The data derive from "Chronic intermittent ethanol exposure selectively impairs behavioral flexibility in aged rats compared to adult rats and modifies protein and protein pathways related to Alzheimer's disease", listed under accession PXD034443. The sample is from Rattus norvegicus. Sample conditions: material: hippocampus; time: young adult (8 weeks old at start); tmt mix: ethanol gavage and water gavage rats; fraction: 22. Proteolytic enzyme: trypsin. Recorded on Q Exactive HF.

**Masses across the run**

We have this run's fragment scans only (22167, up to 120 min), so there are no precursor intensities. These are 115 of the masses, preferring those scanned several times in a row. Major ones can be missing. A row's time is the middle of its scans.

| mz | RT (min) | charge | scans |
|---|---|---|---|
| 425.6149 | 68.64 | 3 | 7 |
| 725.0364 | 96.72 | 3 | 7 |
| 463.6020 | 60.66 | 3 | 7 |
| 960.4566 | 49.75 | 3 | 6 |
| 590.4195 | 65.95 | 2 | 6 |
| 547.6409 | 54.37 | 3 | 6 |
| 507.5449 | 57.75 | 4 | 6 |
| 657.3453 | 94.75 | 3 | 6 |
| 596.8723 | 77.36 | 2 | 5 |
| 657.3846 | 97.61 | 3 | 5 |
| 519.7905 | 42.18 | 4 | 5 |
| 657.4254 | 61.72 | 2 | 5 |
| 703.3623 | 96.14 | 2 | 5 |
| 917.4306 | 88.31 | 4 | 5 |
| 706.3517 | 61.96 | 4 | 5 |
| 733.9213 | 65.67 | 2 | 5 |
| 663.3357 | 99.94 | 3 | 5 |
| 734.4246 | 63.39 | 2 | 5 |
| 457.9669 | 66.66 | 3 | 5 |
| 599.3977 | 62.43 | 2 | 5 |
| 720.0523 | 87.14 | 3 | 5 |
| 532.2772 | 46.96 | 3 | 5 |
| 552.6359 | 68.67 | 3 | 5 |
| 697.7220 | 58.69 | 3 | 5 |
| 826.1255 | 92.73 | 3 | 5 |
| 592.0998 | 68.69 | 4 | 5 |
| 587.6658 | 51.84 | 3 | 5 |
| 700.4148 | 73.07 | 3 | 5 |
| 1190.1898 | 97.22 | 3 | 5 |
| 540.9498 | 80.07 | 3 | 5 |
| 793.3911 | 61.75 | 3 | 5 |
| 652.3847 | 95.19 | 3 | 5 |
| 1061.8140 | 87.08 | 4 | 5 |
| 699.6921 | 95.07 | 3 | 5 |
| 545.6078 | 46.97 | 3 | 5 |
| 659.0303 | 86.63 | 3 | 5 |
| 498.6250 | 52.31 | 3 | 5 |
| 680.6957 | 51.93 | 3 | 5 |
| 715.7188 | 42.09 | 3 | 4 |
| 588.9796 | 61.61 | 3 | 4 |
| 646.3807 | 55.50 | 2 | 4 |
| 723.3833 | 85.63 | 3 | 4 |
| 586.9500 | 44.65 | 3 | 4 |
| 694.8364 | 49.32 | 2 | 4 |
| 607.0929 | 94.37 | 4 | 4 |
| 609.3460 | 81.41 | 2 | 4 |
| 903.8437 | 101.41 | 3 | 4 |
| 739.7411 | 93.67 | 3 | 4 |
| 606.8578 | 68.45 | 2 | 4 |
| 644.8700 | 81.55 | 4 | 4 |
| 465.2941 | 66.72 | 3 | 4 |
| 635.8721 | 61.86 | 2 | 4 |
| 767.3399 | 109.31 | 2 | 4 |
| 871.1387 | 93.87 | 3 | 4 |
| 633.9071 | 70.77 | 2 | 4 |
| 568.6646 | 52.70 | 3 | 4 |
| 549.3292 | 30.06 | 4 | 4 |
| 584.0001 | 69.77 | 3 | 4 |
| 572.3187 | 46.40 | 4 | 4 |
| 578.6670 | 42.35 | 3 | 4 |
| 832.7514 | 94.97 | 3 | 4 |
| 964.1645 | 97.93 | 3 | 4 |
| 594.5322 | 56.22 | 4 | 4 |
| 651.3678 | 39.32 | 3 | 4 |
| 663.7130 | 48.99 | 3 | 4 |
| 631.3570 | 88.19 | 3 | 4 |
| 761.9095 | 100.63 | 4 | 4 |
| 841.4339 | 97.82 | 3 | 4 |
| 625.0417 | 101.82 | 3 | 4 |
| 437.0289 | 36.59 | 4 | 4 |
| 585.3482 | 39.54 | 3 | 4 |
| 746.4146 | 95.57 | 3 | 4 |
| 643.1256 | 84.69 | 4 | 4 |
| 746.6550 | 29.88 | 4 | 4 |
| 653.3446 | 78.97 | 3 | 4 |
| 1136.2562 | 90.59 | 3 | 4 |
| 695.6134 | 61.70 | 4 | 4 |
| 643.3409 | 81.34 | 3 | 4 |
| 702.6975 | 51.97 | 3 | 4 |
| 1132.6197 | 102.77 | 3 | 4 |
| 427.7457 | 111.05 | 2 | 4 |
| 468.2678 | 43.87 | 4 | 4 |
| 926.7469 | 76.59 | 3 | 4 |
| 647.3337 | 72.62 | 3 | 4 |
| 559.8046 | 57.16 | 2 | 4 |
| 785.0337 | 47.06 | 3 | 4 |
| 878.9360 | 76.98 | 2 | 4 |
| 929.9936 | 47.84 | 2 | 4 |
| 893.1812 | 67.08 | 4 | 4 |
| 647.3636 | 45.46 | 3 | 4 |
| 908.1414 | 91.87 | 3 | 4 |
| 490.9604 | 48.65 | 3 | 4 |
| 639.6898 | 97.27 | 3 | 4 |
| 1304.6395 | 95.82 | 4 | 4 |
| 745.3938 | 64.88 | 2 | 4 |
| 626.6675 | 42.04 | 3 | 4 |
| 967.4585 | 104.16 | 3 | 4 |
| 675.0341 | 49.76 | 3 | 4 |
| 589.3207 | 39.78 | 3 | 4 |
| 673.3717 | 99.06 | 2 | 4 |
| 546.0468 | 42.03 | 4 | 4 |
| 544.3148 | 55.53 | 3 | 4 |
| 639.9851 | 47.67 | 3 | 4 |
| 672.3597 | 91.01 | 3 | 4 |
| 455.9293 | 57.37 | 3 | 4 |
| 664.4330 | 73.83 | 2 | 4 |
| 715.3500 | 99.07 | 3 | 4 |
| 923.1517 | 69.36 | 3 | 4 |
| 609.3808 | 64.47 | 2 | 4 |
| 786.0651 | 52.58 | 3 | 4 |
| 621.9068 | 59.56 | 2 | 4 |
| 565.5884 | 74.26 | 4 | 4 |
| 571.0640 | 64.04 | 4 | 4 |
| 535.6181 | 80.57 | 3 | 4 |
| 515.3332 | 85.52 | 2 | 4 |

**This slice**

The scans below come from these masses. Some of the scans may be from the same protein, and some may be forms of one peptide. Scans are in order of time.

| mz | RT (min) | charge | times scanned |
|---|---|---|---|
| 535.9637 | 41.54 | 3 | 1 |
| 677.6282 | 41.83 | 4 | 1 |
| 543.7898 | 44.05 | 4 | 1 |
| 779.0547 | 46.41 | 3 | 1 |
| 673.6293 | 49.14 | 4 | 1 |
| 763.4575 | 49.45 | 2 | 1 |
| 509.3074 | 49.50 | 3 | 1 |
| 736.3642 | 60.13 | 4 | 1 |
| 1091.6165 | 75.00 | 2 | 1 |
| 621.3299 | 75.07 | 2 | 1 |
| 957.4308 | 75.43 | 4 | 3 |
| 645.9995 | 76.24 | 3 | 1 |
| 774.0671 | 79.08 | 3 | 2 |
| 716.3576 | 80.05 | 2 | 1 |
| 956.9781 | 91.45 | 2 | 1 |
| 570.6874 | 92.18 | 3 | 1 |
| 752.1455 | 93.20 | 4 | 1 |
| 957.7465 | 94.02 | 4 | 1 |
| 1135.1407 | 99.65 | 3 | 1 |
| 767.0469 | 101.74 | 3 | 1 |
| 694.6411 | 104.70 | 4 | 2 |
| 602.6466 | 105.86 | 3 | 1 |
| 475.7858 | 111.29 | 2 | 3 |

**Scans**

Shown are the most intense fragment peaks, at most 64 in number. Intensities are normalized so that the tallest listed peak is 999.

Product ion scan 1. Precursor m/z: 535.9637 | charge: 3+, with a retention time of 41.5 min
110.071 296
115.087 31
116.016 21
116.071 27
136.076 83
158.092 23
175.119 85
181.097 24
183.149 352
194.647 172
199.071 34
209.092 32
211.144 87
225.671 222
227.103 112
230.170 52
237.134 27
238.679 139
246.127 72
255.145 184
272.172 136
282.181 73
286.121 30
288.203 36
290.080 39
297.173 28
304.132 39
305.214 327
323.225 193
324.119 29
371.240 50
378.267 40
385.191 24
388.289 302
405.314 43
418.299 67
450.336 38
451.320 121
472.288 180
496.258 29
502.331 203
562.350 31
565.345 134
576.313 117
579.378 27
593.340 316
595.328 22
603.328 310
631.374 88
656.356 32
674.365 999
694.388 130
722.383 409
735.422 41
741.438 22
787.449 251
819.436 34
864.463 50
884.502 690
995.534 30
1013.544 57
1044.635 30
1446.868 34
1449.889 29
Ranking:
#1 K(+304.21)C(+57.02)EPIAMTVPR 90%
#2 (+304.21)-KC(+57.02)EPIAMTVPR 5%
Protein: Coronin-1A (Coro1a, Q91ZN1)
Labelled peaks for the leading candidate: [(175.119, "y1"), (272.172, "y2"), (371.240, "y3"), (472.288, "y4"), (603.328, "y5"), (674.365, "y6"), (787.449, "y7"), (884.502, "y8"), (1013.544, "y9"), (593.340, "b2"), (297.173, "b2 2+"), (722.383, "b3"), (819.436, "b4"), (158.092, "y1-NH3"), (255.145, "y2-NH3"), (656.356, "y6-H2O"), (995.534, "y9-H2O"), (576.313, "b2-NH3"), (405.314, "a1"), (565.345, "a2"), (694.388, "a3"), (183.149, "internal-PI-CO"), (209.092, "internal-EP-H2O"), (211.144, "internal-PI"), (227.103, "internal-EP"), (282.181, "internal-PIA"), (286.121, "internal-AMT-H2O"), (290.080, "internal-C(+57.02)E"), (304.132, "internal-AMT"), (305.214, "tag ion")]

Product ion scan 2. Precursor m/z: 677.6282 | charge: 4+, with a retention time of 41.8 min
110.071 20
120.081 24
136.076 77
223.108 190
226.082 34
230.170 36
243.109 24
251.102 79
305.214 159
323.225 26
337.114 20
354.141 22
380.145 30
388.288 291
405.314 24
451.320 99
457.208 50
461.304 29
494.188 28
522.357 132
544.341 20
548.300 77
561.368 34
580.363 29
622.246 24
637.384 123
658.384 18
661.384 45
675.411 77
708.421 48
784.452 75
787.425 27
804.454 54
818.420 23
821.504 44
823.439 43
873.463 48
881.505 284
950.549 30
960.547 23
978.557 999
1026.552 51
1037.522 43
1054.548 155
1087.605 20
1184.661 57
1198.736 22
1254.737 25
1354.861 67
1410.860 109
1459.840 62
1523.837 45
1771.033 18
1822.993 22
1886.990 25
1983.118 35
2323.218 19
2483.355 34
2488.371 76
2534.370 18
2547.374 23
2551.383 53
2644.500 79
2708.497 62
Ranking:
#1 (+304.21)-QDLPDAM(+15.99)K(+304.21)PHEIQEK(+304.21) 90%
Protein: ADP-ribosylation factor 6 (Arf6, P62332)
Labelled peaks: [(451.320, "y1"), (580.363, "y2"), (708.421, "y3"), (821.504, "y4"), (950.549, "y5"), (1087.605, "y6"), (1184.661, "y7"), (548.300, "b2"), (661.384, "b3"), (873.463, "b5"), (1523.837, "b8"), (1886.990, "b11"), (1771.033, "y10-CH4SO"), (1983.118, "y12-CH4SO"), (1459.840, "b8-CH4SO"), (1822.993, "b11-CH4SO"), (110.071, "Imm-H"), (305.214, "tag ion")]

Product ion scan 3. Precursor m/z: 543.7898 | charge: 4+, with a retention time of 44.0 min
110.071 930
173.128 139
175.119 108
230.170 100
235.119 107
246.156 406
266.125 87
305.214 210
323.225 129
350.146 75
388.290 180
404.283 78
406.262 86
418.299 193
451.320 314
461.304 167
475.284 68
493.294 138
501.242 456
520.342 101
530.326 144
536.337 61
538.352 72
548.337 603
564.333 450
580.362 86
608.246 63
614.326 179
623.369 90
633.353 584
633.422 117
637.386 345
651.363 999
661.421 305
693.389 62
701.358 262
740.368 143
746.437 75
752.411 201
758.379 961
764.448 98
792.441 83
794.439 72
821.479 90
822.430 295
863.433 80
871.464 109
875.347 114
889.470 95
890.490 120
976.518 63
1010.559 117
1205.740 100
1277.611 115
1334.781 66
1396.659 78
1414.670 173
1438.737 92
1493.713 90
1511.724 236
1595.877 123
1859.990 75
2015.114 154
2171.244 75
Ranking:
#1 (+304.21)-VGSIPHDLC(+57.02)HN(+0.98)GEK(+304.21) 99%
Protein: Stromal interaction molecule 2 (Stim2, A0A8I6A6S4)
Labelled peaks: [(451.320, "y1"), (580.362, "y2"), (637.386, "y3"), (752.411, "y4"), (889.470, "y5"), (1277.611, "y8"), (1414.670, "y9"), (1511.724, "y10"), (404.283, "b1"), (461.304, "b2"), (548.337, "b3"), (661.421, "b4"), (1010.559, "b7"), (871.464, "y5-H2O"), (1396.659, "y9-H2O"), (1493.713, "y10-H2O"), (530.326, "b3-H2O"), (520.342, "a3"), (633.422, "a4"), (350.146, "internal-PHD"), (110.071, "Imm-H"), (305.214, "tag ion")]

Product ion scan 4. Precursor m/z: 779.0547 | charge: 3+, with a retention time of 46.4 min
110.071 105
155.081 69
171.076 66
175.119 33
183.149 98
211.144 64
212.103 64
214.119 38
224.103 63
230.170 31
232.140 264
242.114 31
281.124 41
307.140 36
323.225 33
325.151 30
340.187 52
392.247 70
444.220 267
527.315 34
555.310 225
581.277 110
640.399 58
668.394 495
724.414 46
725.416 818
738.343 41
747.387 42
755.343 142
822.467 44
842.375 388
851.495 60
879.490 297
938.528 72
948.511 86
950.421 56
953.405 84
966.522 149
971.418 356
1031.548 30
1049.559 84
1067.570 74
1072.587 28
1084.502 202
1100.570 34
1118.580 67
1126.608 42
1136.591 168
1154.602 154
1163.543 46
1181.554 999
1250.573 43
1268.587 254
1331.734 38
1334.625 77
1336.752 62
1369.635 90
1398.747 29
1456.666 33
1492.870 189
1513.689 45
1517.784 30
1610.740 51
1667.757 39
Ranking:
#1 (+304.21)-SYLGPGSTSPLESSSHPN(+0.98)GR 98%
Protein: Sodium-dependent neutral amino acid transporter SLC6A17 (Slc6a17, P31662)
Labelled peaks: [(175.119, "y1"), (232.140, "y2"), (444.220, "y4"), (581.277, "y5"), (755.343, "y7"), (842.375, "y8"), (971.418, "y9"), (1084.502, "y10"), (1181.554, "y11"), (1268.587, "y12"), (1369.635, "y13"), (1456.666, "y14"), (1513.689, "y15"), (1610.740, "y16"), (1667.757, "y17"), (392.247, "b1"), (555.310, "b2"), (668.394, "b3"), (725.416, "b4"), (822.467, "b5"), (879.490, "b6"), (966.522, "b7"), (1067.570, "b8"), (1154.602, "b9"), (953.405, "y9-H2O"), (1163.543, "y11-H2O"), (1250.573, "y12-H2O"), (948.511, "b7-H2O"), (1049.559, "b8-H2O"), (1136.591, "b9-H2O"), (527.315, "a2"), (640.399, "a3"), (851.495, "a6"), (938.528, "a7"), (1126.608, "a9"), (155.081, "internal-GP"), (183.149, "internal-PL-CO"), (211.144, "internal-PL"), (212.103, "internal-GPG"), (224.103, "internal-PGS-H2O"), (242.114, "internal-PGS"), (340.187, "internal-PLE"), (110.071, "Imm-H")]

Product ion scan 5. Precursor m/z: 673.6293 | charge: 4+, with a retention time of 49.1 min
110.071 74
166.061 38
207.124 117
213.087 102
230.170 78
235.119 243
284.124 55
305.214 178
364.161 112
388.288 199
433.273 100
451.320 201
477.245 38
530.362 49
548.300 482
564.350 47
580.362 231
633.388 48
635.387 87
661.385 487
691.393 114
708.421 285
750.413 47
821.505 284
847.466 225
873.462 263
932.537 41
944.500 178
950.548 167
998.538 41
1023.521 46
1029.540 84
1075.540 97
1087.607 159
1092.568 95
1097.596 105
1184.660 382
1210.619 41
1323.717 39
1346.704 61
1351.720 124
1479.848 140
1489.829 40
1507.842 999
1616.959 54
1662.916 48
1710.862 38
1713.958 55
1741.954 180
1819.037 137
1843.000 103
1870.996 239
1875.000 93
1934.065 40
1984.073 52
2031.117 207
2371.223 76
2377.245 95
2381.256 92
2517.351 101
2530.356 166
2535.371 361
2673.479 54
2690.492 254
Against scan 2, the neutral mass is about 16.00 Da lighter. Shared peaks include scan 2's b5, y1, y2, y3, y4, y5, y6 and y7. Shifted by that mass: scan 2's b8 to 1507.842, b11 to 1870.996.
Ranking:
#1 (+304.21)-QDLPDAMK(+304.21)PHEIQEK(+304.21) 99%
Protein: ADP-ribosylation factor 6 (Arf6, P62332)
Labelled peaks: [(451.320, "y1"), (580.362, "y2"), (708.421, "y3"), (821.505, "y4"), (950.548, "y5"), (1087.607, "y6"), (1184.660, "y7"), (1616.959, "y8"), (1819.037, "y10"), (1934.065, "y11"), (2031.117, "y12"), (433.273, "b1"), (548.300, "b2"), (661.385, "b3"), (873.462, "b5"), (944.500, "b6"), (1075.540, "b7"), (1507.842, "b8"), (1741.954, "b10"), (1870.996, "b11"), (1984.073, "b12"), (691.393, "y3-NH3"), (932.537, "y5-H2O"), (1489.829, "b8-H2O"), (633.388, "a3"), (1479.848, "a8"), (1713.958, "a10"), (1843.000, "a11"), (207.124, "internal-PH-CO"), (213.087, "internal-PD"), (235.119, "internal-PH"), (284.124, "internal-PDA"), (364.161, "internal-PHE"), (477.245, "internal-PHEI"), (530.362, "internal-K(+304.21)P"), (564.350, "internal-MK(+304.21)"), (635.387, "internal-AMK(+304.21)"), (750.413, "internal-DAMK(+304.21)"), (847.466, "internal-PDAMK(+304.21)"), (110.071, "Imm-H"), (305.214, "tag ion")]

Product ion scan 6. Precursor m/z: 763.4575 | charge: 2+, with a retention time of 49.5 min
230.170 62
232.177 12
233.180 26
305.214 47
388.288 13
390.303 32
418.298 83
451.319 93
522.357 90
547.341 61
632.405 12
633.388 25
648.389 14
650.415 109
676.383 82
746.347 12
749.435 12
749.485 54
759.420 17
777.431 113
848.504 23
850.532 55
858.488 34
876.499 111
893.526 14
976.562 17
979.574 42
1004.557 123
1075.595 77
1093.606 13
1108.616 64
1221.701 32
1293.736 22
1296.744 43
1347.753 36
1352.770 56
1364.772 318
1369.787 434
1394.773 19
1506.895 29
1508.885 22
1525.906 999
Ranking:
#1 (+304.21)-LEETVQAK(+304.21) 99%
Protein: Coronin-1A (Coro1a, Q91ZN1)
Labelled peaks: [(451.319, "y1"), (522.357, "y2"), (650.415, "y3"), (749.485, "y4"), (850.532, "y5"), (979.574, "y6"), (1108.616, "y7"), (418.298, "b1"), (547.341, "b2"), (676.383, "b3"), (777.431, "b4"), (876.499, "b5"), (1004.557, "b6"), (1075.595, "b7"), (632.405, "y3-H2O"), (633.388, "y3-NH3"), (759.420, "b4-H2O"), (858.488, "b5-H2O"), (390.303, "a1"), (648.389, "a3"), (749.435, "a4"), (848.504, "a5"), (976.562, "a6"), (1525.906, "parent"), (305.214, "tag ion")]

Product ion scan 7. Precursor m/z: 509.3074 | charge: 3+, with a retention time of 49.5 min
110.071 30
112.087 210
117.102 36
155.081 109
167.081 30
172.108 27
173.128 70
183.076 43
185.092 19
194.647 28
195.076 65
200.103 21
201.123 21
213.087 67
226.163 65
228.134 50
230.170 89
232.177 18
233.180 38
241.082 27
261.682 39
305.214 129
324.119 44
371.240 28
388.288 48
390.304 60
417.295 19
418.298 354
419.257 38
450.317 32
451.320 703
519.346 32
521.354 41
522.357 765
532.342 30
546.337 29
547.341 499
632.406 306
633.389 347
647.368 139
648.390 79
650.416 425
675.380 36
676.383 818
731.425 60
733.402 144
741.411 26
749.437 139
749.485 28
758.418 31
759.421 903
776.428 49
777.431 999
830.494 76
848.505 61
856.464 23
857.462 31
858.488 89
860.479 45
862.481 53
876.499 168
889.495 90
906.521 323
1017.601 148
The same neutral mass as scan 6, at another charge and at about the same time. Recurring here: scan 6's b2, b3, b4, b5, y1, y2, y3 and y4.
Ranking:
#1 (+304.21)-LEETVQAK(+304.21) 99%
Protein: Coronin-1A (Coro1a, Q91ZN1)
Labelled peaks: [(451.320, "y1"), (226.163, "y1 2+"), (522.357, "y2"), (261.682, "y2 2+"), (650.416, "y3"), (749.485, "y4"), (418.298, "b1"), (547.341, "b2"), (676.383, "b3"), (777.431, "b4"), (876.499, "b5"), (632.406, "y3-H2O"), (633.389, "y3-NH3"), (759.421, "b4-H2O"), (858.488, "b5-H2O"), (390.304, "a1"), (519.346, "a2"), (648.390, "a3"), (749.437, "a4"), (848.505, "a5"), (172.108, "internal-QA-CO"), (173.128, "internal-TV-CO"), (200.103, "internal-QA"), (201.123, "internal-TV"), (228.134, "internal-VQ"), (305.214, "tag ion")]

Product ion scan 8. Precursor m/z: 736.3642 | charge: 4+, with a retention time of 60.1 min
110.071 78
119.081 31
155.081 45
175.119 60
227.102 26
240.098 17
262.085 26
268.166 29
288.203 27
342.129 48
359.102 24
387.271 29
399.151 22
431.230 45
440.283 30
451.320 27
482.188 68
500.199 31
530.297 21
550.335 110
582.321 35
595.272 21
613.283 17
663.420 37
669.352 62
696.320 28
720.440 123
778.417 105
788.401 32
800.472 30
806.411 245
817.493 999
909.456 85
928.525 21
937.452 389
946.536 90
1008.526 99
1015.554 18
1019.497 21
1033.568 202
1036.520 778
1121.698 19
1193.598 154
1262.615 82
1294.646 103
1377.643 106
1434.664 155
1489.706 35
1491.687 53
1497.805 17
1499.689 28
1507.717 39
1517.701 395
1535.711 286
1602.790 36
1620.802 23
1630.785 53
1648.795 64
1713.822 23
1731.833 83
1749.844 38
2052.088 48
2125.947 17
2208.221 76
Ranking:
#1 (+304.21)-YNSHMVPEDGTLTC(+57.02)SEPGIYVLR 99%
Protein: SEC14-like protein 2 (Sec14l2, Q99MS0)
Labelled peaks: [(175.119, "y1"), (288.203, "y2"), (387.271, "y3"), (550.335, "y4"), (663.420, "y5"), (720.440, "y6"), (817.493, "y7"), (946.536, "y8"), (1033.568, "y9"), (1193.598, "y10"), (1294.646, "y11"), (582.321, "b2"), (669.352, "b3"), (806.411, "b4"), (937.452, "b5"), (1036.520, "b6"), (1262.615, "b8"), (1377.643, "b9"), (1434.664, "b10"), (1535.711, "b11"), (1648.795, "b12"), (1749.844, "b13"), (2125.947, "b16"), (800.472, "y7-NH3"), (928.525, "y8-H2O"), (1015.554, "y9-H2O"), (788.401, "b4-H2O"), (1019.497, "b6-NH3"), (1517.701, "b11-H2O"), (1630.785, "b12-H2O"), (1731.833, "b13-H2O"), (440.283, "a1"), (778.417, "a4"), (909.456, "a5"), (1008.526, "a6"), (1507.717, "a11"), (1620.802, "a12"), (155.081, "internal-PG"), (227.102, "internal-PE"), (262.085, "internal-TC(+57.02)"), (268.166, "internal-PGI"), (342.129, "internal-PED"), (399.151, "internal-PEDG"), (431.230, "internal-PGIY"), (500.199, "internal-PEDGT"), (530.297, "internal-PGIYV"), (613.283, "internal-PEDGTL"), (110.071, "Imm-H")]

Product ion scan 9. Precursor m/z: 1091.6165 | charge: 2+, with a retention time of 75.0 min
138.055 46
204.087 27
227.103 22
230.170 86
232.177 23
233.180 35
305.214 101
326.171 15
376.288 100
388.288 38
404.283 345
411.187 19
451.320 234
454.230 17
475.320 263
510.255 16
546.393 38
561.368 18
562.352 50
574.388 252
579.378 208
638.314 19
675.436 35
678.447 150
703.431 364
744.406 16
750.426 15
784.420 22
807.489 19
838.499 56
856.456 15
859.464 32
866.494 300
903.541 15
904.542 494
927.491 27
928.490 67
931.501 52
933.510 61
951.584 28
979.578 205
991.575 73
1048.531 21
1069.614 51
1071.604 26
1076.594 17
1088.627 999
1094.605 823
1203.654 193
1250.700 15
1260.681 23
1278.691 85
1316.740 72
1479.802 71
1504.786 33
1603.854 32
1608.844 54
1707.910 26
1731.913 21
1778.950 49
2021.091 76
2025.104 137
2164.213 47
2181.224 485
Ranking:
#1 (+304.21)-VAVEYLDPSPEVQK(+304.21) 99%
Protein: Aa2-050 (Q7TP72)
Labelled peaks: [(451.320, "y1"), (579.378, "y2"), (678.447, "y3"), (807.489, "y4"), (904.542, "y5"), (991.575, "y6"), (1088.627, "y7"), (1203.654, "y8"), (1316.740, "y9"), (1479.802, "y10"), (1608.844, "y11"), (1707.910, "y12"), (1778.950, "y13"), (404.283, "b1"), (475.320, "b2"), (574.388, "b3"), (703.431, "b4"), (866.494, "b5"), (979.578, "b6"), (1094.605, "b7"), (1278.691, "b9"), (1504.786, "b11"), (1603.854, "b12"), (1731.913, "b13"), (561.368, "y2-H2O"), (562.352, "y2-NH3"), (1071.604, "y7-NH3"), (1076.594, "b7-H2O"), (1260.681, "b9-H2O"), (376.288, "a1"), (546.393, "a3"), (675.436, "a4"), (838.499, "a5"), (951.584, "a6"), (1250.700, "a9"), (227.103, "internal-PE"), (326.171, "internal-LDP"), (411.187, "internal-PSPE"), (454.230, "internal-PEVQ"), (510.255, "internal-PSPEV"), (638.314, "internal-PSPEVQ"), (305.214, "tag ion")]

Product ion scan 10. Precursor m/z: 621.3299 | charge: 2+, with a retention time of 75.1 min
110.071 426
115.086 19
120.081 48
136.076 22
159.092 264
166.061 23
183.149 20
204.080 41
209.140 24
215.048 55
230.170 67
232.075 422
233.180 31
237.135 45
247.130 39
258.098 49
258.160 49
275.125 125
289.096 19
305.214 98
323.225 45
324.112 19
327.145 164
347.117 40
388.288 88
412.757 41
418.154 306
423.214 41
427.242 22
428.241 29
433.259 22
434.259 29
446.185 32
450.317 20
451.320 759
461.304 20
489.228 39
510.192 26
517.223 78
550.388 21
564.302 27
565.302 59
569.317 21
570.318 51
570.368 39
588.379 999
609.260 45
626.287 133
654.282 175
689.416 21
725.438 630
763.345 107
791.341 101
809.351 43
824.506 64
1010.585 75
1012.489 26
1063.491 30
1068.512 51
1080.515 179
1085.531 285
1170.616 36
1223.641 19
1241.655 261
Ranking: no confident match

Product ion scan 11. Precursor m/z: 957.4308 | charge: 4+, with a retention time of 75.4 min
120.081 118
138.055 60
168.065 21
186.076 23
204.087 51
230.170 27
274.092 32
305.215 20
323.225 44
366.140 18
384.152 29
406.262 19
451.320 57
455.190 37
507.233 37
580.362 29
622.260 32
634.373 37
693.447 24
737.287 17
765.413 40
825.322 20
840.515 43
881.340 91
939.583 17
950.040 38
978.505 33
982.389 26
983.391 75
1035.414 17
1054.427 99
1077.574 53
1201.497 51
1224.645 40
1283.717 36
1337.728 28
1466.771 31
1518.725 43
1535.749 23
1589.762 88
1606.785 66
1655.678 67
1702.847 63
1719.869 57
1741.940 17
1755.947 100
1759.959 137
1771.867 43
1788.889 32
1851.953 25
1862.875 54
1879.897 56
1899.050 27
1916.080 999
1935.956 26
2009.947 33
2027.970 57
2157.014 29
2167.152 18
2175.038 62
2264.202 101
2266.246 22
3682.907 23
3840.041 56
Ranking:
#1 (+304.21)-QTFTGHESDIN(+0.98)AIC(+57.02)FFPNGNAFATGSDDATC(+57.02)R 85%
Protein: Guanine nucleotide-binding protein G(I)/G(S)/G(T) subunit beta-1 (Gnb1, P54311)
Labelled peaks: [(507.233, "y4"), (622.260, "y5"), (737.287, "y6"), (881.340, "y8"), (982.389, "y9"), (1054.427, "y19 2+"), (1535.749, "b11"), (1606.785, "b12"), (1719.869, "b13"), (1879.897, "b14"), (1035.414, "y10-H2O"), (765.413, "b4-NH3"), (1518.725, "b11-NH3"), (1589.762, "b12-NH3"), (1702.847, "b13-NH3"), (1862.875, "b14-NH3"), (2009.947, "b15-NH3"), (2157.014, "b16-NH3"), (120.081, "Imm-F"), (305.215, "tag ion")]

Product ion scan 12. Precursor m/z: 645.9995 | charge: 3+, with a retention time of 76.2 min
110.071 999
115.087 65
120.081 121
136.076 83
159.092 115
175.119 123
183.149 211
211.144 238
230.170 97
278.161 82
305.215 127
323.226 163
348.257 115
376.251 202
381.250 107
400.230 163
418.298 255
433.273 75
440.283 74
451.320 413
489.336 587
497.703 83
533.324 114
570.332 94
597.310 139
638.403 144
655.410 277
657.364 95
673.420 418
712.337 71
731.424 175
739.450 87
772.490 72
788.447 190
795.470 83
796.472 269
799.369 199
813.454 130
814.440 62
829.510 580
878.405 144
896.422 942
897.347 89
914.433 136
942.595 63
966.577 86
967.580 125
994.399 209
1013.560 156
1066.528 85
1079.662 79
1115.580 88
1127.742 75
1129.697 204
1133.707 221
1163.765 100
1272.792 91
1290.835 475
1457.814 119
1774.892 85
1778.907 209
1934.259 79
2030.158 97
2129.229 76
Ranking:
#1 (+304.21)-ALPSVGLPSDQS(+79.97)PQR 95%
Protein: Anion exchange protein 3 (Slc4a3, P23348)
Labelled peaks: [(175.119, "y1"), (400.230, "y3"), (897.347, "y7"), (994.399, "y8"), (497.703, "y8 2+"), (376.251, "b1"), (489.336, "b2"), (673.420, "b4"), (772.490, "b5"), (829.510, "b6"), (942.595, "b7"), (597.310, "y5-H3PO4"), (712.337, "y6-H3PO4"), (799.369, "y7-H3PO4"), (896.422, "y8-H3PO4"), (1066.528, "y10-H3PO4"), (655.410, "b4-H2O"), (348.257, "a1"), (305.215, "tag ion")]

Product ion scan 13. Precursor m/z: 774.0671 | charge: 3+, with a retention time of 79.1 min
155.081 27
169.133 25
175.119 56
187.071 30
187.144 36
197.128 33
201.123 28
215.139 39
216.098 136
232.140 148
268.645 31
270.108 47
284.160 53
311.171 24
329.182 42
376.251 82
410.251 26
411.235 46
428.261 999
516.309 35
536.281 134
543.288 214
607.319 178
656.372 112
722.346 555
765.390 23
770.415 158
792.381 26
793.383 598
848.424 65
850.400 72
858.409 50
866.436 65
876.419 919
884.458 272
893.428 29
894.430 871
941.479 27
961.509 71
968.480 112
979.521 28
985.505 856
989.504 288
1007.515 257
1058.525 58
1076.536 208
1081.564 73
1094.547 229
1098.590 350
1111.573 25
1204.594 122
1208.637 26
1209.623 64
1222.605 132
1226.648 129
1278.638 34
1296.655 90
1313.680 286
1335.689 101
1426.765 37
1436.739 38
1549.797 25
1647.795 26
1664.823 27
Ranking:
#1 (+304.21)-AC(+57.02)ADATLSQITNNIDPVGR 99%
Protein: Guanine nucleotide-binding protein G(I)/G(S)/G(T) subunit beta-1 (Gnb1, P54311)
Labelled peaks: [(175.119, "y1"), (232.140, "y2"), (428.261, "y4"), (543.288, "y5"), (656.372, "y6"), (770.415, "y7"), (884.458, "y8"), (985.505, "y9"), (1098.590, "y10"), (1226.648, "y11"), (1313.680, "y12"), (1426.765, "y13"), (376.251, "b1"), (536.281, "b2"), (607.319, "b3"), (722.346, "b4"), (793.383, "b5"), (894.430, "b6"), (1007.515, "b7"), (1094.547, "b8"), (1222.605, "b9"), (1335.689, "b10"), (1436.739, "b11"), (1664.823, "b13"), (410.251, "y4-H2O"), (411.235, "y4-NH3"), (968.480, "y9-NH3"), (1081.564, "y10-NH3"), (1208.637, "y11-H2O"), (1209.623, "y11-NH3"), (1296.655, "y12-NH3"), (876.419, "b6-H2O"), (989.504, "b7-H2O"), (1076.536, "b8-H2O"), (1204.594, "b9-H2O"), (1647.795, "b13-NH3"), (765.390, "a5"), (866.436, "a6"), (979.521, "a7"), (169.133, "internal-PV-CO"), (187.071, "internal-AD"), (187.144, "internal-TL-CO"), (197.128, "internal-PV"), (201.123, "internal-LS"), (215.139, "internal-TL"), (216.098, "internal-SQ"), (311.171, "internal-LSQ-H2O"), (329.182, "internal-LSQ")]

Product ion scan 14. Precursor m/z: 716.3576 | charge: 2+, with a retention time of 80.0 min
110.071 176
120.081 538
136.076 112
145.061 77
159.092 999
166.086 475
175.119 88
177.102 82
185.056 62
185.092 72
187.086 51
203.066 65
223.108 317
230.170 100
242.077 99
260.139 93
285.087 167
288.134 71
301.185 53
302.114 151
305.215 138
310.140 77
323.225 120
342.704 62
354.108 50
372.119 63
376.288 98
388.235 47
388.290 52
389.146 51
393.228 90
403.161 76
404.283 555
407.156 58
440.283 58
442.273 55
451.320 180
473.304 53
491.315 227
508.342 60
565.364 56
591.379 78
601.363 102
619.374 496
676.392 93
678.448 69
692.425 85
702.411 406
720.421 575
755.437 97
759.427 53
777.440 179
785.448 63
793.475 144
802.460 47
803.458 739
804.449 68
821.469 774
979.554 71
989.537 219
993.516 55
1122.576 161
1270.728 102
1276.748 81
Ranking:
#1 (+304.21)-VSQTTWDSGF 99%
Protein: Coronin-1A (Coro1a, Q91ZN1)
Labelled peaks: [(166.086, "y1"), (223.108, "y2"), (310.140, "y3"), (404.283, "b1"), (491.315, "b2"), (619.374, "b3"), (720.421, "b4"), (821.469, "b5"), (1122.576, "b7"), (407.156, "y4-H2O"), (473.304, "b2-H2O"), (601.363, "b3-H2O"), (702.411, "b4-H2O"), (803.458, "b5-H2O"), (804.449, "b5-NH3"), (989.537, "b6-H2O"), (376.288, "a1"), (591.379, "a3"), (692.425, "a4"), (793.475, "a5"), (145.061, "internal-SG"), (185.056, "internal-DS-H2O"), (203.066, "internal-DS"), (260.139, "internal-TW-CO"), (288.134, "internal-TW"), (302.114, "internal-WD"), (389.146, "internal-WDS"), (403.161, "internal-TWD"), (120.081, "Imm-F"), (159.092, "Imm-W"), (305.215, "tag ion")]

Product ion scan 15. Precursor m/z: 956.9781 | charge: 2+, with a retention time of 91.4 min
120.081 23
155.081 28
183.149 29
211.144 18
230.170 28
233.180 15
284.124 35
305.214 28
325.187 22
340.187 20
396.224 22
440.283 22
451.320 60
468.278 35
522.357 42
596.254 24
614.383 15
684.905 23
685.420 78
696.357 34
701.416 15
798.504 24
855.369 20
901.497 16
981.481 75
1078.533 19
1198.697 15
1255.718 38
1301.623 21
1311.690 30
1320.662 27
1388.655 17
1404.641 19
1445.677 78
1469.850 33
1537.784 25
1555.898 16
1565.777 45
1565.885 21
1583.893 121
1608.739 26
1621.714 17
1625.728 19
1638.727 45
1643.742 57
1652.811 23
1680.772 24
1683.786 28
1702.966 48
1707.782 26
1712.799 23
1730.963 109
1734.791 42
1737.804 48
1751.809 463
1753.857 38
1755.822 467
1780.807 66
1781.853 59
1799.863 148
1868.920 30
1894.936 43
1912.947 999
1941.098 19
Ranking:
#1 (+304.21)-YGSGYLLASTPESEL plus a sodium ion in place of a proton (+21.982 Da), site not determined 40%
Protein: Sodium-dependent neutral amino acid transporter SLC6A17 (Slc6a17, P31662), if the peptide is right
Labelled peaks: [(596.254, "y5"), (855.369, "y8"), (1301.623, "y12"), (1388.655, "y13"), (1445.677, "y14"), (468.278, "b1"), (1565.777, "b12"), (1652.811, "b13"), (1781.853, "b14"), (440.283, "a1"), (1537.784, "a12"), (1753.857, "a14"), (1912.947, "parent"), (305.214, "tag ion")]

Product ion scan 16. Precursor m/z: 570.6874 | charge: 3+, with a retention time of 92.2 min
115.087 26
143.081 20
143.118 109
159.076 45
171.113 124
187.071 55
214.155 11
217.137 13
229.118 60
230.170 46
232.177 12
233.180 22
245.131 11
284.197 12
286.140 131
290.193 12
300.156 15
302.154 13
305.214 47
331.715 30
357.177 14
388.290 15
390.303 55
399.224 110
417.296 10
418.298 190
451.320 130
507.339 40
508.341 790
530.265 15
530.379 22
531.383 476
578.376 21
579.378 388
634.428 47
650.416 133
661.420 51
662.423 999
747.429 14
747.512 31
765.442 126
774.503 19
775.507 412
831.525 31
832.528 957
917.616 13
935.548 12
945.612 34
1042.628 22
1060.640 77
Ranking:
#1 (+304.21)-ILMLGLDAAGK(+304.21) 99%
Protein: ADP-ribosylation factor 6 (Arf6, P62332)
Labelled peaks: [(451.320, "y1"), (508.341, "y2"), (579.378, "y3"), (290.193, "y3 2+"), (650.416, "y4"), (765.442, "y5"), (935.548, "y7"), (418.298, "b1"), (531.383, "b2"), (662.423, "b3"), (775.507, "b4"), (832.528, "b5"), (945.612, "b6"), (1060.640, "b7"), (747.429, "y5-H2O"), (1042.628, "b7-H2O"), (390.303, "a1"), (634.428, "a3"), (747.512, "a4"), (917.616, "a6"), (115.087, "internal-AA-CO"), (143.081, "internal-AA"), (143.118, "internal-LG-CO"), (159.076, "internal-DA-CO"), (171.113, "internal-LG"), (187.071, "internal-DA"), (217.137, "internal-LM-CO"), (229.118, "internal-LD"), (245.131, "internal-LM"), (284.197, "internal-LGL"), (286.140, "internal-GLD"), (300.156, "internal-LDA"), (302.154, "internal-MLG"), (357.177, "internal-GLDA"), (399.224, "internal-LGLD"), (305.214, "tag ion")]

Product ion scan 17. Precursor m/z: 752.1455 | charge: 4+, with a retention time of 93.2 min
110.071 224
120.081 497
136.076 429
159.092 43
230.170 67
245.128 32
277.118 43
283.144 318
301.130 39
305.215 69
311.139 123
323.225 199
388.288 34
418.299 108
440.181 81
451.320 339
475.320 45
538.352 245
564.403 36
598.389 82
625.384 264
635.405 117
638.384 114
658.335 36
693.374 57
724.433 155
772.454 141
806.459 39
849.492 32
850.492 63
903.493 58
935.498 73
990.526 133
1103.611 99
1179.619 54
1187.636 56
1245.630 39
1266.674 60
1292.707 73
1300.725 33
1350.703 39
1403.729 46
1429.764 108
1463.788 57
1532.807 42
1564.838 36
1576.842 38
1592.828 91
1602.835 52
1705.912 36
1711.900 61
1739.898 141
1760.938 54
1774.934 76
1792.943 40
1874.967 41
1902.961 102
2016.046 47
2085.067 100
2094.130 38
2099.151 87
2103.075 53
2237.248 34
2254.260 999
Ranking:
#1 (+304.21)-YFEITSEAPFLHYLSMFSSK(+304.21) 99%
Protein: Coronin-1A (Coro1a, Q91ZN1)
Labelled peaks: [(451.320, "y1"), (538.352, "y2"), (625.384, "y3"), (772.454, "y4"), (903.493, "y5"), (990.526, "y6"), (1103.611, "y7"), (1266.674, "y8"), (1403.729, "y9"), (1760.938, "y12"), (1245.630, "b8"), (1602.835, "b11"), (1739.898, "b12"), (1902.961, "b13"), (2016.046, "b14"), (2103.075, "b15"), (2085.067, "b15-H2O"), (1711.900, "a12"), (1874.967, "a13"), (245.128, "internal-PF"), (277.118, "internal-FE"), (301.130, "internal-HY"), (658.335, "internal-PFLHY"), (110.071, "Imm-H"), (120.081, "Imm-F"), (136.076, "Imm-Y"), (305.215, "tag ion")]

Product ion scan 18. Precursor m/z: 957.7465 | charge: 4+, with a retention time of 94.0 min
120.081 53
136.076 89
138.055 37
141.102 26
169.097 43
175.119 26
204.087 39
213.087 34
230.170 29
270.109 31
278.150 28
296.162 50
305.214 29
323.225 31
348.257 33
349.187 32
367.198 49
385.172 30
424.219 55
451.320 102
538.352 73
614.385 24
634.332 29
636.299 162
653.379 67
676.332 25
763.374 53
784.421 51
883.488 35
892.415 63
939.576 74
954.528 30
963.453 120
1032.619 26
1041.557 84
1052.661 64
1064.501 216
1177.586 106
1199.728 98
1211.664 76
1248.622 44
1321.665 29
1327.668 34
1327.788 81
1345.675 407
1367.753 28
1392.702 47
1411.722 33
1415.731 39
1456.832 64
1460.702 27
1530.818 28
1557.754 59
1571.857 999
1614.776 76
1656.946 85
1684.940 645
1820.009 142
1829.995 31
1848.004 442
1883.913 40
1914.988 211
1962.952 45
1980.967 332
Ranking:
#1 (+304.21)-K(+304.21)SDLFQEDLYPPTAGPDPALTAEEW(+15.99)LSGR 70%
Protein: Coronin-1A (Coro1a, Q91ZN1), if the peptide is right
Labelled peaks: [(175.119, "y1"), (634.332, "y5"), (763.374, "y6"), (892.415, "y7"), (963.453, "y8"), (1064.501, "y9"), (1177.586, "y10"), (1248.622, "y11"), (1345.675, "y12"), (1460.702, "y13"), (1557.754, "y14"), (1614.776, "y15"), (1883.913, "y18"), (1980.967, "y19"), (939.576, "b3"), (1052.661, "b4"), (1199.728, "b5"), (1327.788, "b6"), (1456.832, "b7"), (1571.857, "b8"), (1684.940, "b9"), (1848.004, "b10"), (1327.668, "y12-H2O"), (1962.952, "y19-H2O"), (1829.995, "b10-H2O"), (1656.946, "a9"), (1820.009, "a10"), (141.102, "internal-PA-CO"), (169.097, "internal-PA"), (213.087, "internal-PD"), (270.109, "internal-GPD"), (278.150, "internal-PPT-H2O"), (296.162, "internal-PPT"), (367.198, "internal-PPTA"), (424.219, "internal-PPTAG"), (120.081, "Imm-F"), (136.076, "Imm-Y"), (305.214, "tag ion")]

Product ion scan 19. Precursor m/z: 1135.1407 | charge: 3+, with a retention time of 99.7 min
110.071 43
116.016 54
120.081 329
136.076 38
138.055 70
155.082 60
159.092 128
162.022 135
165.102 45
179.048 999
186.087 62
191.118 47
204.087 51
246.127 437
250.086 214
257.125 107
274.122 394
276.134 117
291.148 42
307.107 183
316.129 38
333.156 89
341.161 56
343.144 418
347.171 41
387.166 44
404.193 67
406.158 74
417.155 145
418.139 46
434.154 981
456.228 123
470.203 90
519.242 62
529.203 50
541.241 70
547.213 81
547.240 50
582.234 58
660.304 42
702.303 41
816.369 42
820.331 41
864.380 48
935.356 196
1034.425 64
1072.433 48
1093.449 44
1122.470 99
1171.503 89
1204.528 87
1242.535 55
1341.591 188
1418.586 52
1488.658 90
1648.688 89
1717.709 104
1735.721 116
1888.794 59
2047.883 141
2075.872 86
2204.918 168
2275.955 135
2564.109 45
Ranking: no peptide assigned

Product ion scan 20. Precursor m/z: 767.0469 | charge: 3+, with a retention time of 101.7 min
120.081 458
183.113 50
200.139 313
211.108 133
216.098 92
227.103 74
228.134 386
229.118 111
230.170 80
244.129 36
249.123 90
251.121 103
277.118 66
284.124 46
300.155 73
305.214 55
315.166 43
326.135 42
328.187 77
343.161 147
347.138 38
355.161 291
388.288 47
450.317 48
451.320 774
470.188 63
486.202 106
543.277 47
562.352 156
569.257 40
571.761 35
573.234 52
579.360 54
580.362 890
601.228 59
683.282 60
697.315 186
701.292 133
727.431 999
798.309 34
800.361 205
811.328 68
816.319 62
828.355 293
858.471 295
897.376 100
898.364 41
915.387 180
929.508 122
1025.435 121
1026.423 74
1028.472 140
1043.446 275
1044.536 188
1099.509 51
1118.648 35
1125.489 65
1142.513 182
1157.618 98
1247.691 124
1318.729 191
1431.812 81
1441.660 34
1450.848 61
Ranking:
#1 NLDPEQMSQVLDAMFEK(+304.21) 99%
Protein: cAMP-dependent protein kinase type II-beta regulatory subunit (Prkar2b, P12369)
Labelled peaks: [(451.320, "y1"), (580.362, "y2"), (727.431, "y3"), (858.471, "y4"), (929.508, "y5"), (1044.536, "y6"), (1157.618, "y7"), (228.134, "b2"), (343.161, "b3"), (569.257, "b5"), (697.315, "b6"), (828.355, "b7"), (915.387, "b8"), (1043.446, "b9"), (1142.513, "b10"), (1441.660, "b13"), (562.352, "y2-H2O"), (211.108, "b2-NH3"), (326.135, "b3-NH3"), (811.328, "b7-NH3"), (897.376, "b8-H2O"), (898.364, "b8-NH3"), (1025.435, "b9-H2O"), (1026.423, "b9-NH3"), (1125.489, "b10-NH3"), (200.139, "a2"), (315.166, "a3"), (800.361, "a7"), (216.098, "internal-SQ"), (227.103, "internal-PE"), (229.118, "internal-LD"), (249.123, "internal-FE-CO"), (277.118, "internal-FE"), (300.155, "internal-LDA"), (328.187, "internal-VLD"), (347.138, "internal-QMS"), (355.161, "internal-PEQ"), (470.188, "internal-DPEQ"), (486.202, "internal-PEQM"), (573.234, "internal-PEQMS"), (701.292, "internal-PEQMSQ"), (120.081, "Imm-F"), (305.214, "tag ion")]

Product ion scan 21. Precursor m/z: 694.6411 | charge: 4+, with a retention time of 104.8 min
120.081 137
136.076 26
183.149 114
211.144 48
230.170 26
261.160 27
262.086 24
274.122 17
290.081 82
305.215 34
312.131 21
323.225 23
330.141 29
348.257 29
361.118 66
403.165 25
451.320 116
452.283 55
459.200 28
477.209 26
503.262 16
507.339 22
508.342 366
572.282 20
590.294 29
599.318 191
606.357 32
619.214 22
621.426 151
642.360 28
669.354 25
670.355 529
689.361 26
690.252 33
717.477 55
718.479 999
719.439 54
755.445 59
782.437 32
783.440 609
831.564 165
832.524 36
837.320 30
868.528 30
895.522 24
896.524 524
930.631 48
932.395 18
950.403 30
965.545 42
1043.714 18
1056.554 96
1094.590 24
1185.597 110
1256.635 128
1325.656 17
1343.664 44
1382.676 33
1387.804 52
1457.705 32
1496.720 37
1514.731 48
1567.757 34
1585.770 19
Ranking:
#1 (+304.21)-FM(+15.99)ALIC(+57.02)EASGGGAFLVLPLGK(+304.21) 99%
Protein: Coronin-1A (Coro1a, Q91ZN1)
Labelled peaks: [(451.320, "y1"), (508.342, "y2"), (621.426, "y3"), (718.479, "y4"), (831.564, "y5"), (930.631, "y6"), (1043.714, "y7"), (452.283, "b1"), (599.318, "b2"), (670.355, "b3"), (783.440, "b4"), (896.524, "b5"), (1056.554, "b6"), (1185.597, "b7"), (1256.635, "b8"), (1343.664, "b9"), (1457.705, "b11"), (1514.731, "b12"), (1585.770, "b13"), (606.357, "b3-CH4SO"), (719.439, "b4-CH4SO"), (832.524, "b5-CH4SO"), (1325.656, "b9-H2O"), (1382.676, "b10-H2O"), (1496.720, "b12-H2O"), (1567.757, "b13-H2O"), (642.360, "a3"), (755.445, "a4"), (868.528, "a5"), (183.149, "internal-LP-CO"), (211.144, "internal-LP"), (261.160, "internal-FL"), (262.086, "internal-C(+57.02)E-CO"), (274.122, "internal-IC(+57.02)"), (290.081, "internal-C(+57.02)E"), (361.118, "internal-C(+57.02)EA"), (403.165, "internal-IC(+57.02)E"), (120.081, "Imm-F"), (305.215, "tag ion")]

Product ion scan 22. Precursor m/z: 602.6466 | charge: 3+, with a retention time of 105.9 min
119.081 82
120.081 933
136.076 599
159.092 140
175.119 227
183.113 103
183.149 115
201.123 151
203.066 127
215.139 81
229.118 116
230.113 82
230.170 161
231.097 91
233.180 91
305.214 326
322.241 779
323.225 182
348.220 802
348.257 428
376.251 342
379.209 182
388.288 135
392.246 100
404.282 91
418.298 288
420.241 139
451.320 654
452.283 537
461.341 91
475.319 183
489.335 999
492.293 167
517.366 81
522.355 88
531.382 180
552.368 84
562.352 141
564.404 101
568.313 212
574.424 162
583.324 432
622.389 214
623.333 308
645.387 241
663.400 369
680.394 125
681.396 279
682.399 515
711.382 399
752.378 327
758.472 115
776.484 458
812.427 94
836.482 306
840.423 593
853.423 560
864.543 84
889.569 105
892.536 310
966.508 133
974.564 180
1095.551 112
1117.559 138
Ranking:
#1 (+304.21)-FMQELTEMLGFR 99%
Protein: Sodium-dependent neutral amino acid transporter SLC6A17 (Slc6a17, P31662)
Labelled peaks: [(175.119, "y1"), (379.209, "y3"), (492.293, "y4"), (623.333, "y5"), (752.378, "y6"), (853.423, "y7"), (966.508, "y8"), (1095.551, "y9"), (452.283, "b1"), (583.324, "b2"), (711.382, "b3"), (840.423, "b4"), (812.427, "a4"), (120.081, "Imm-F"), (305.214, "tag ion")]

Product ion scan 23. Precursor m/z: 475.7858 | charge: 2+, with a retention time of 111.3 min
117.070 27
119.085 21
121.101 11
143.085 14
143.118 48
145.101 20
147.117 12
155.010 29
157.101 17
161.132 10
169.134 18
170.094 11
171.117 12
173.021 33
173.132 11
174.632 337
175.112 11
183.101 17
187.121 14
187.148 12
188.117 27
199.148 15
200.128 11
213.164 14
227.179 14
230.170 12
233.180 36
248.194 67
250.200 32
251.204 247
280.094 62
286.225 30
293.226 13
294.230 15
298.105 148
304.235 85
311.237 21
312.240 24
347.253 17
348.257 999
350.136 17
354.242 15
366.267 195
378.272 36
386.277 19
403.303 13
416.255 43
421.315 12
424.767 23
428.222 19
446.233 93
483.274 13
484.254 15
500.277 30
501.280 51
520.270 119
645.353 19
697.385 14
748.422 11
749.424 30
Ranking: no confident match

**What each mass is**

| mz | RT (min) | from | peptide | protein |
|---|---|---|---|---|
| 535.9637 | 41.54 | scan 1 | K(+304.21)C(+57.02)EPIAMTVPR (site uncertain) | Coro1a |
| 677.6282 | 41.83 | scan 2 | (+304.21)-QDLPDAM(+15.99)K(+304.21)PHEIQEK(+304.21) | Arf6 |
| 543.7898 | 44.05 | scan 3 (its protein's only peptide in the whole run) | (+304.21)-VGSIPHDLC(+57.02)HN(+0.98)GEK(+304.21) | Stim2 (rests on one peptide) |
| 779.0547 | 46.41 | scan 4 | (+304.21)-SYLGPGSTSPLESSSHPN(+0.98)GR | Slc6a17 |
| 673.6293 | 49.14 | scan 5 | (+304.21)-QDLPDAMK(+304.21)PHEIQEK(+304.21) | Arf6 |
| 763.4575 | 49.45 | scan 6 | (+304.21)-LEETVQAK(+304.21) | Coro1a |
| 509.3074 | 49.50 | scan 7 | (+304.21)-LEETVQAK(+304.21) | Coro1a |
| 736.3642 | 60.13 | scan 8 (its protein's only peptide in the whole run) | (+304.21)-YNSHMVPEDGTLTC(+57.02)SEPGIYVLR | Sec14l2 (rests on one peptide) |
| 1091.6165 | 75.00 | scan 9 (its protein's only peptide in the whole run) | (+304.21)-VAVEYLDPSPEVQK(+304.21) | Aa2-050 (Q7TP72) (rests on one peptide) |
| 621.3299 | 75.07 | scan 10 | unknown | - |
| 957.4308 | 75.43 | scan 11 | (+304.21)-QTFTGHESDIN(+0.98)AIC(+57.02)FFPNGNAFATGSDDATC(+57.02)R | Gnb1 |
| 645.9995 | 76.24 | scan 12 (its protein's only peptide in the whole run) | (+304.21)-ALPSVGLPSDQS(+79.97)PQR | Slc4a3 (rests on one peptide) |
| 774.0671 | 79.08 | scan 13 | (+304.21)-AC(+57.02)ADATLSQITNNIDPVGR | Gnb1 |
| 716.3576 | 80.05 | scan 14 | (+304.21)-VSQTTWDSGF | Coro1a |
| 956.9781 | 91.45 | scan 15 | (+304.21)-YGSGYLLASTPESEL with a sodium ion in place of a proton (+21.982 Da); the site is not settled (only a guess) | Slc6a17, if the peptide is right |
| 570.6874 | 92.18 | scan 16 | (+304.21)-ILMLGLDAAGK(+304.21) | Arf6 |
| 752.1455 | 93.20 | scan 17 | (+304.21)-YFEITSEAPFLHYLSMFSSK(+304.21) | Coro1a |
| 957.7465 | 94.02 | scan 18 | (+304.21)-K(+304.21)SDLFQEDLYPPTAGPDPALTAEEW(+15.99)LSGR (uncertain) | Coro1a, if the peptide is right |
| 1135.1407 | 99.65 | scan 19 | unknown | - |
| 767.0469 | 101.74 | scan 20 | NLDPEQMSQVLDAMFEK(+304.21) | Prkar2b |
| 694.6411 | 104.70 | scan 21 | (+304.21)-FM(+15.99)ALIC(+57.02)EASGGGAFLVLPLGK(+304.21) | Coro1a |
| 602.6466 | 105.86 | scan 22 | (+304.21)-FMQELTEMLGFR | Slc6a17 |
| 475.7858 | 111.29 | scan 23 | unknown | - |

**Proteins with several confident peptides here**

- Scans 1, 6, 7, 14, 17 and 21: 5 peptides of Coronin-1A (Coro1a, Q91ZN1). These scans cover residues 30-39, 46-66, 294-313, 344-354 and 454-461 of its 461 residues. Scan 18 may belong here too.
- Scans 2, 5 and 16: 2 peptides of ADP-ribosylation factor 6 (Arf6, P62332). These scans cover residues 16-26 and 124-138 of its 175 residues.
- Scans 4 and 22: 2 peptides of Sodium-dependent neutral amino acid transporter SLC6A17 (Slc6a17, P31662). These scans cover residues 552-563 and 693-712 of its 727 residues. Scan 15 may belong here too.
- Scans 11 and 13: 2 peptides of Guanine nucleotide-binding protein G(I)/G(S)/G(T) subunit beta-1 (Gnb1, P54311). These scans cover residues 24-42 and 220-251 of its 340 residues.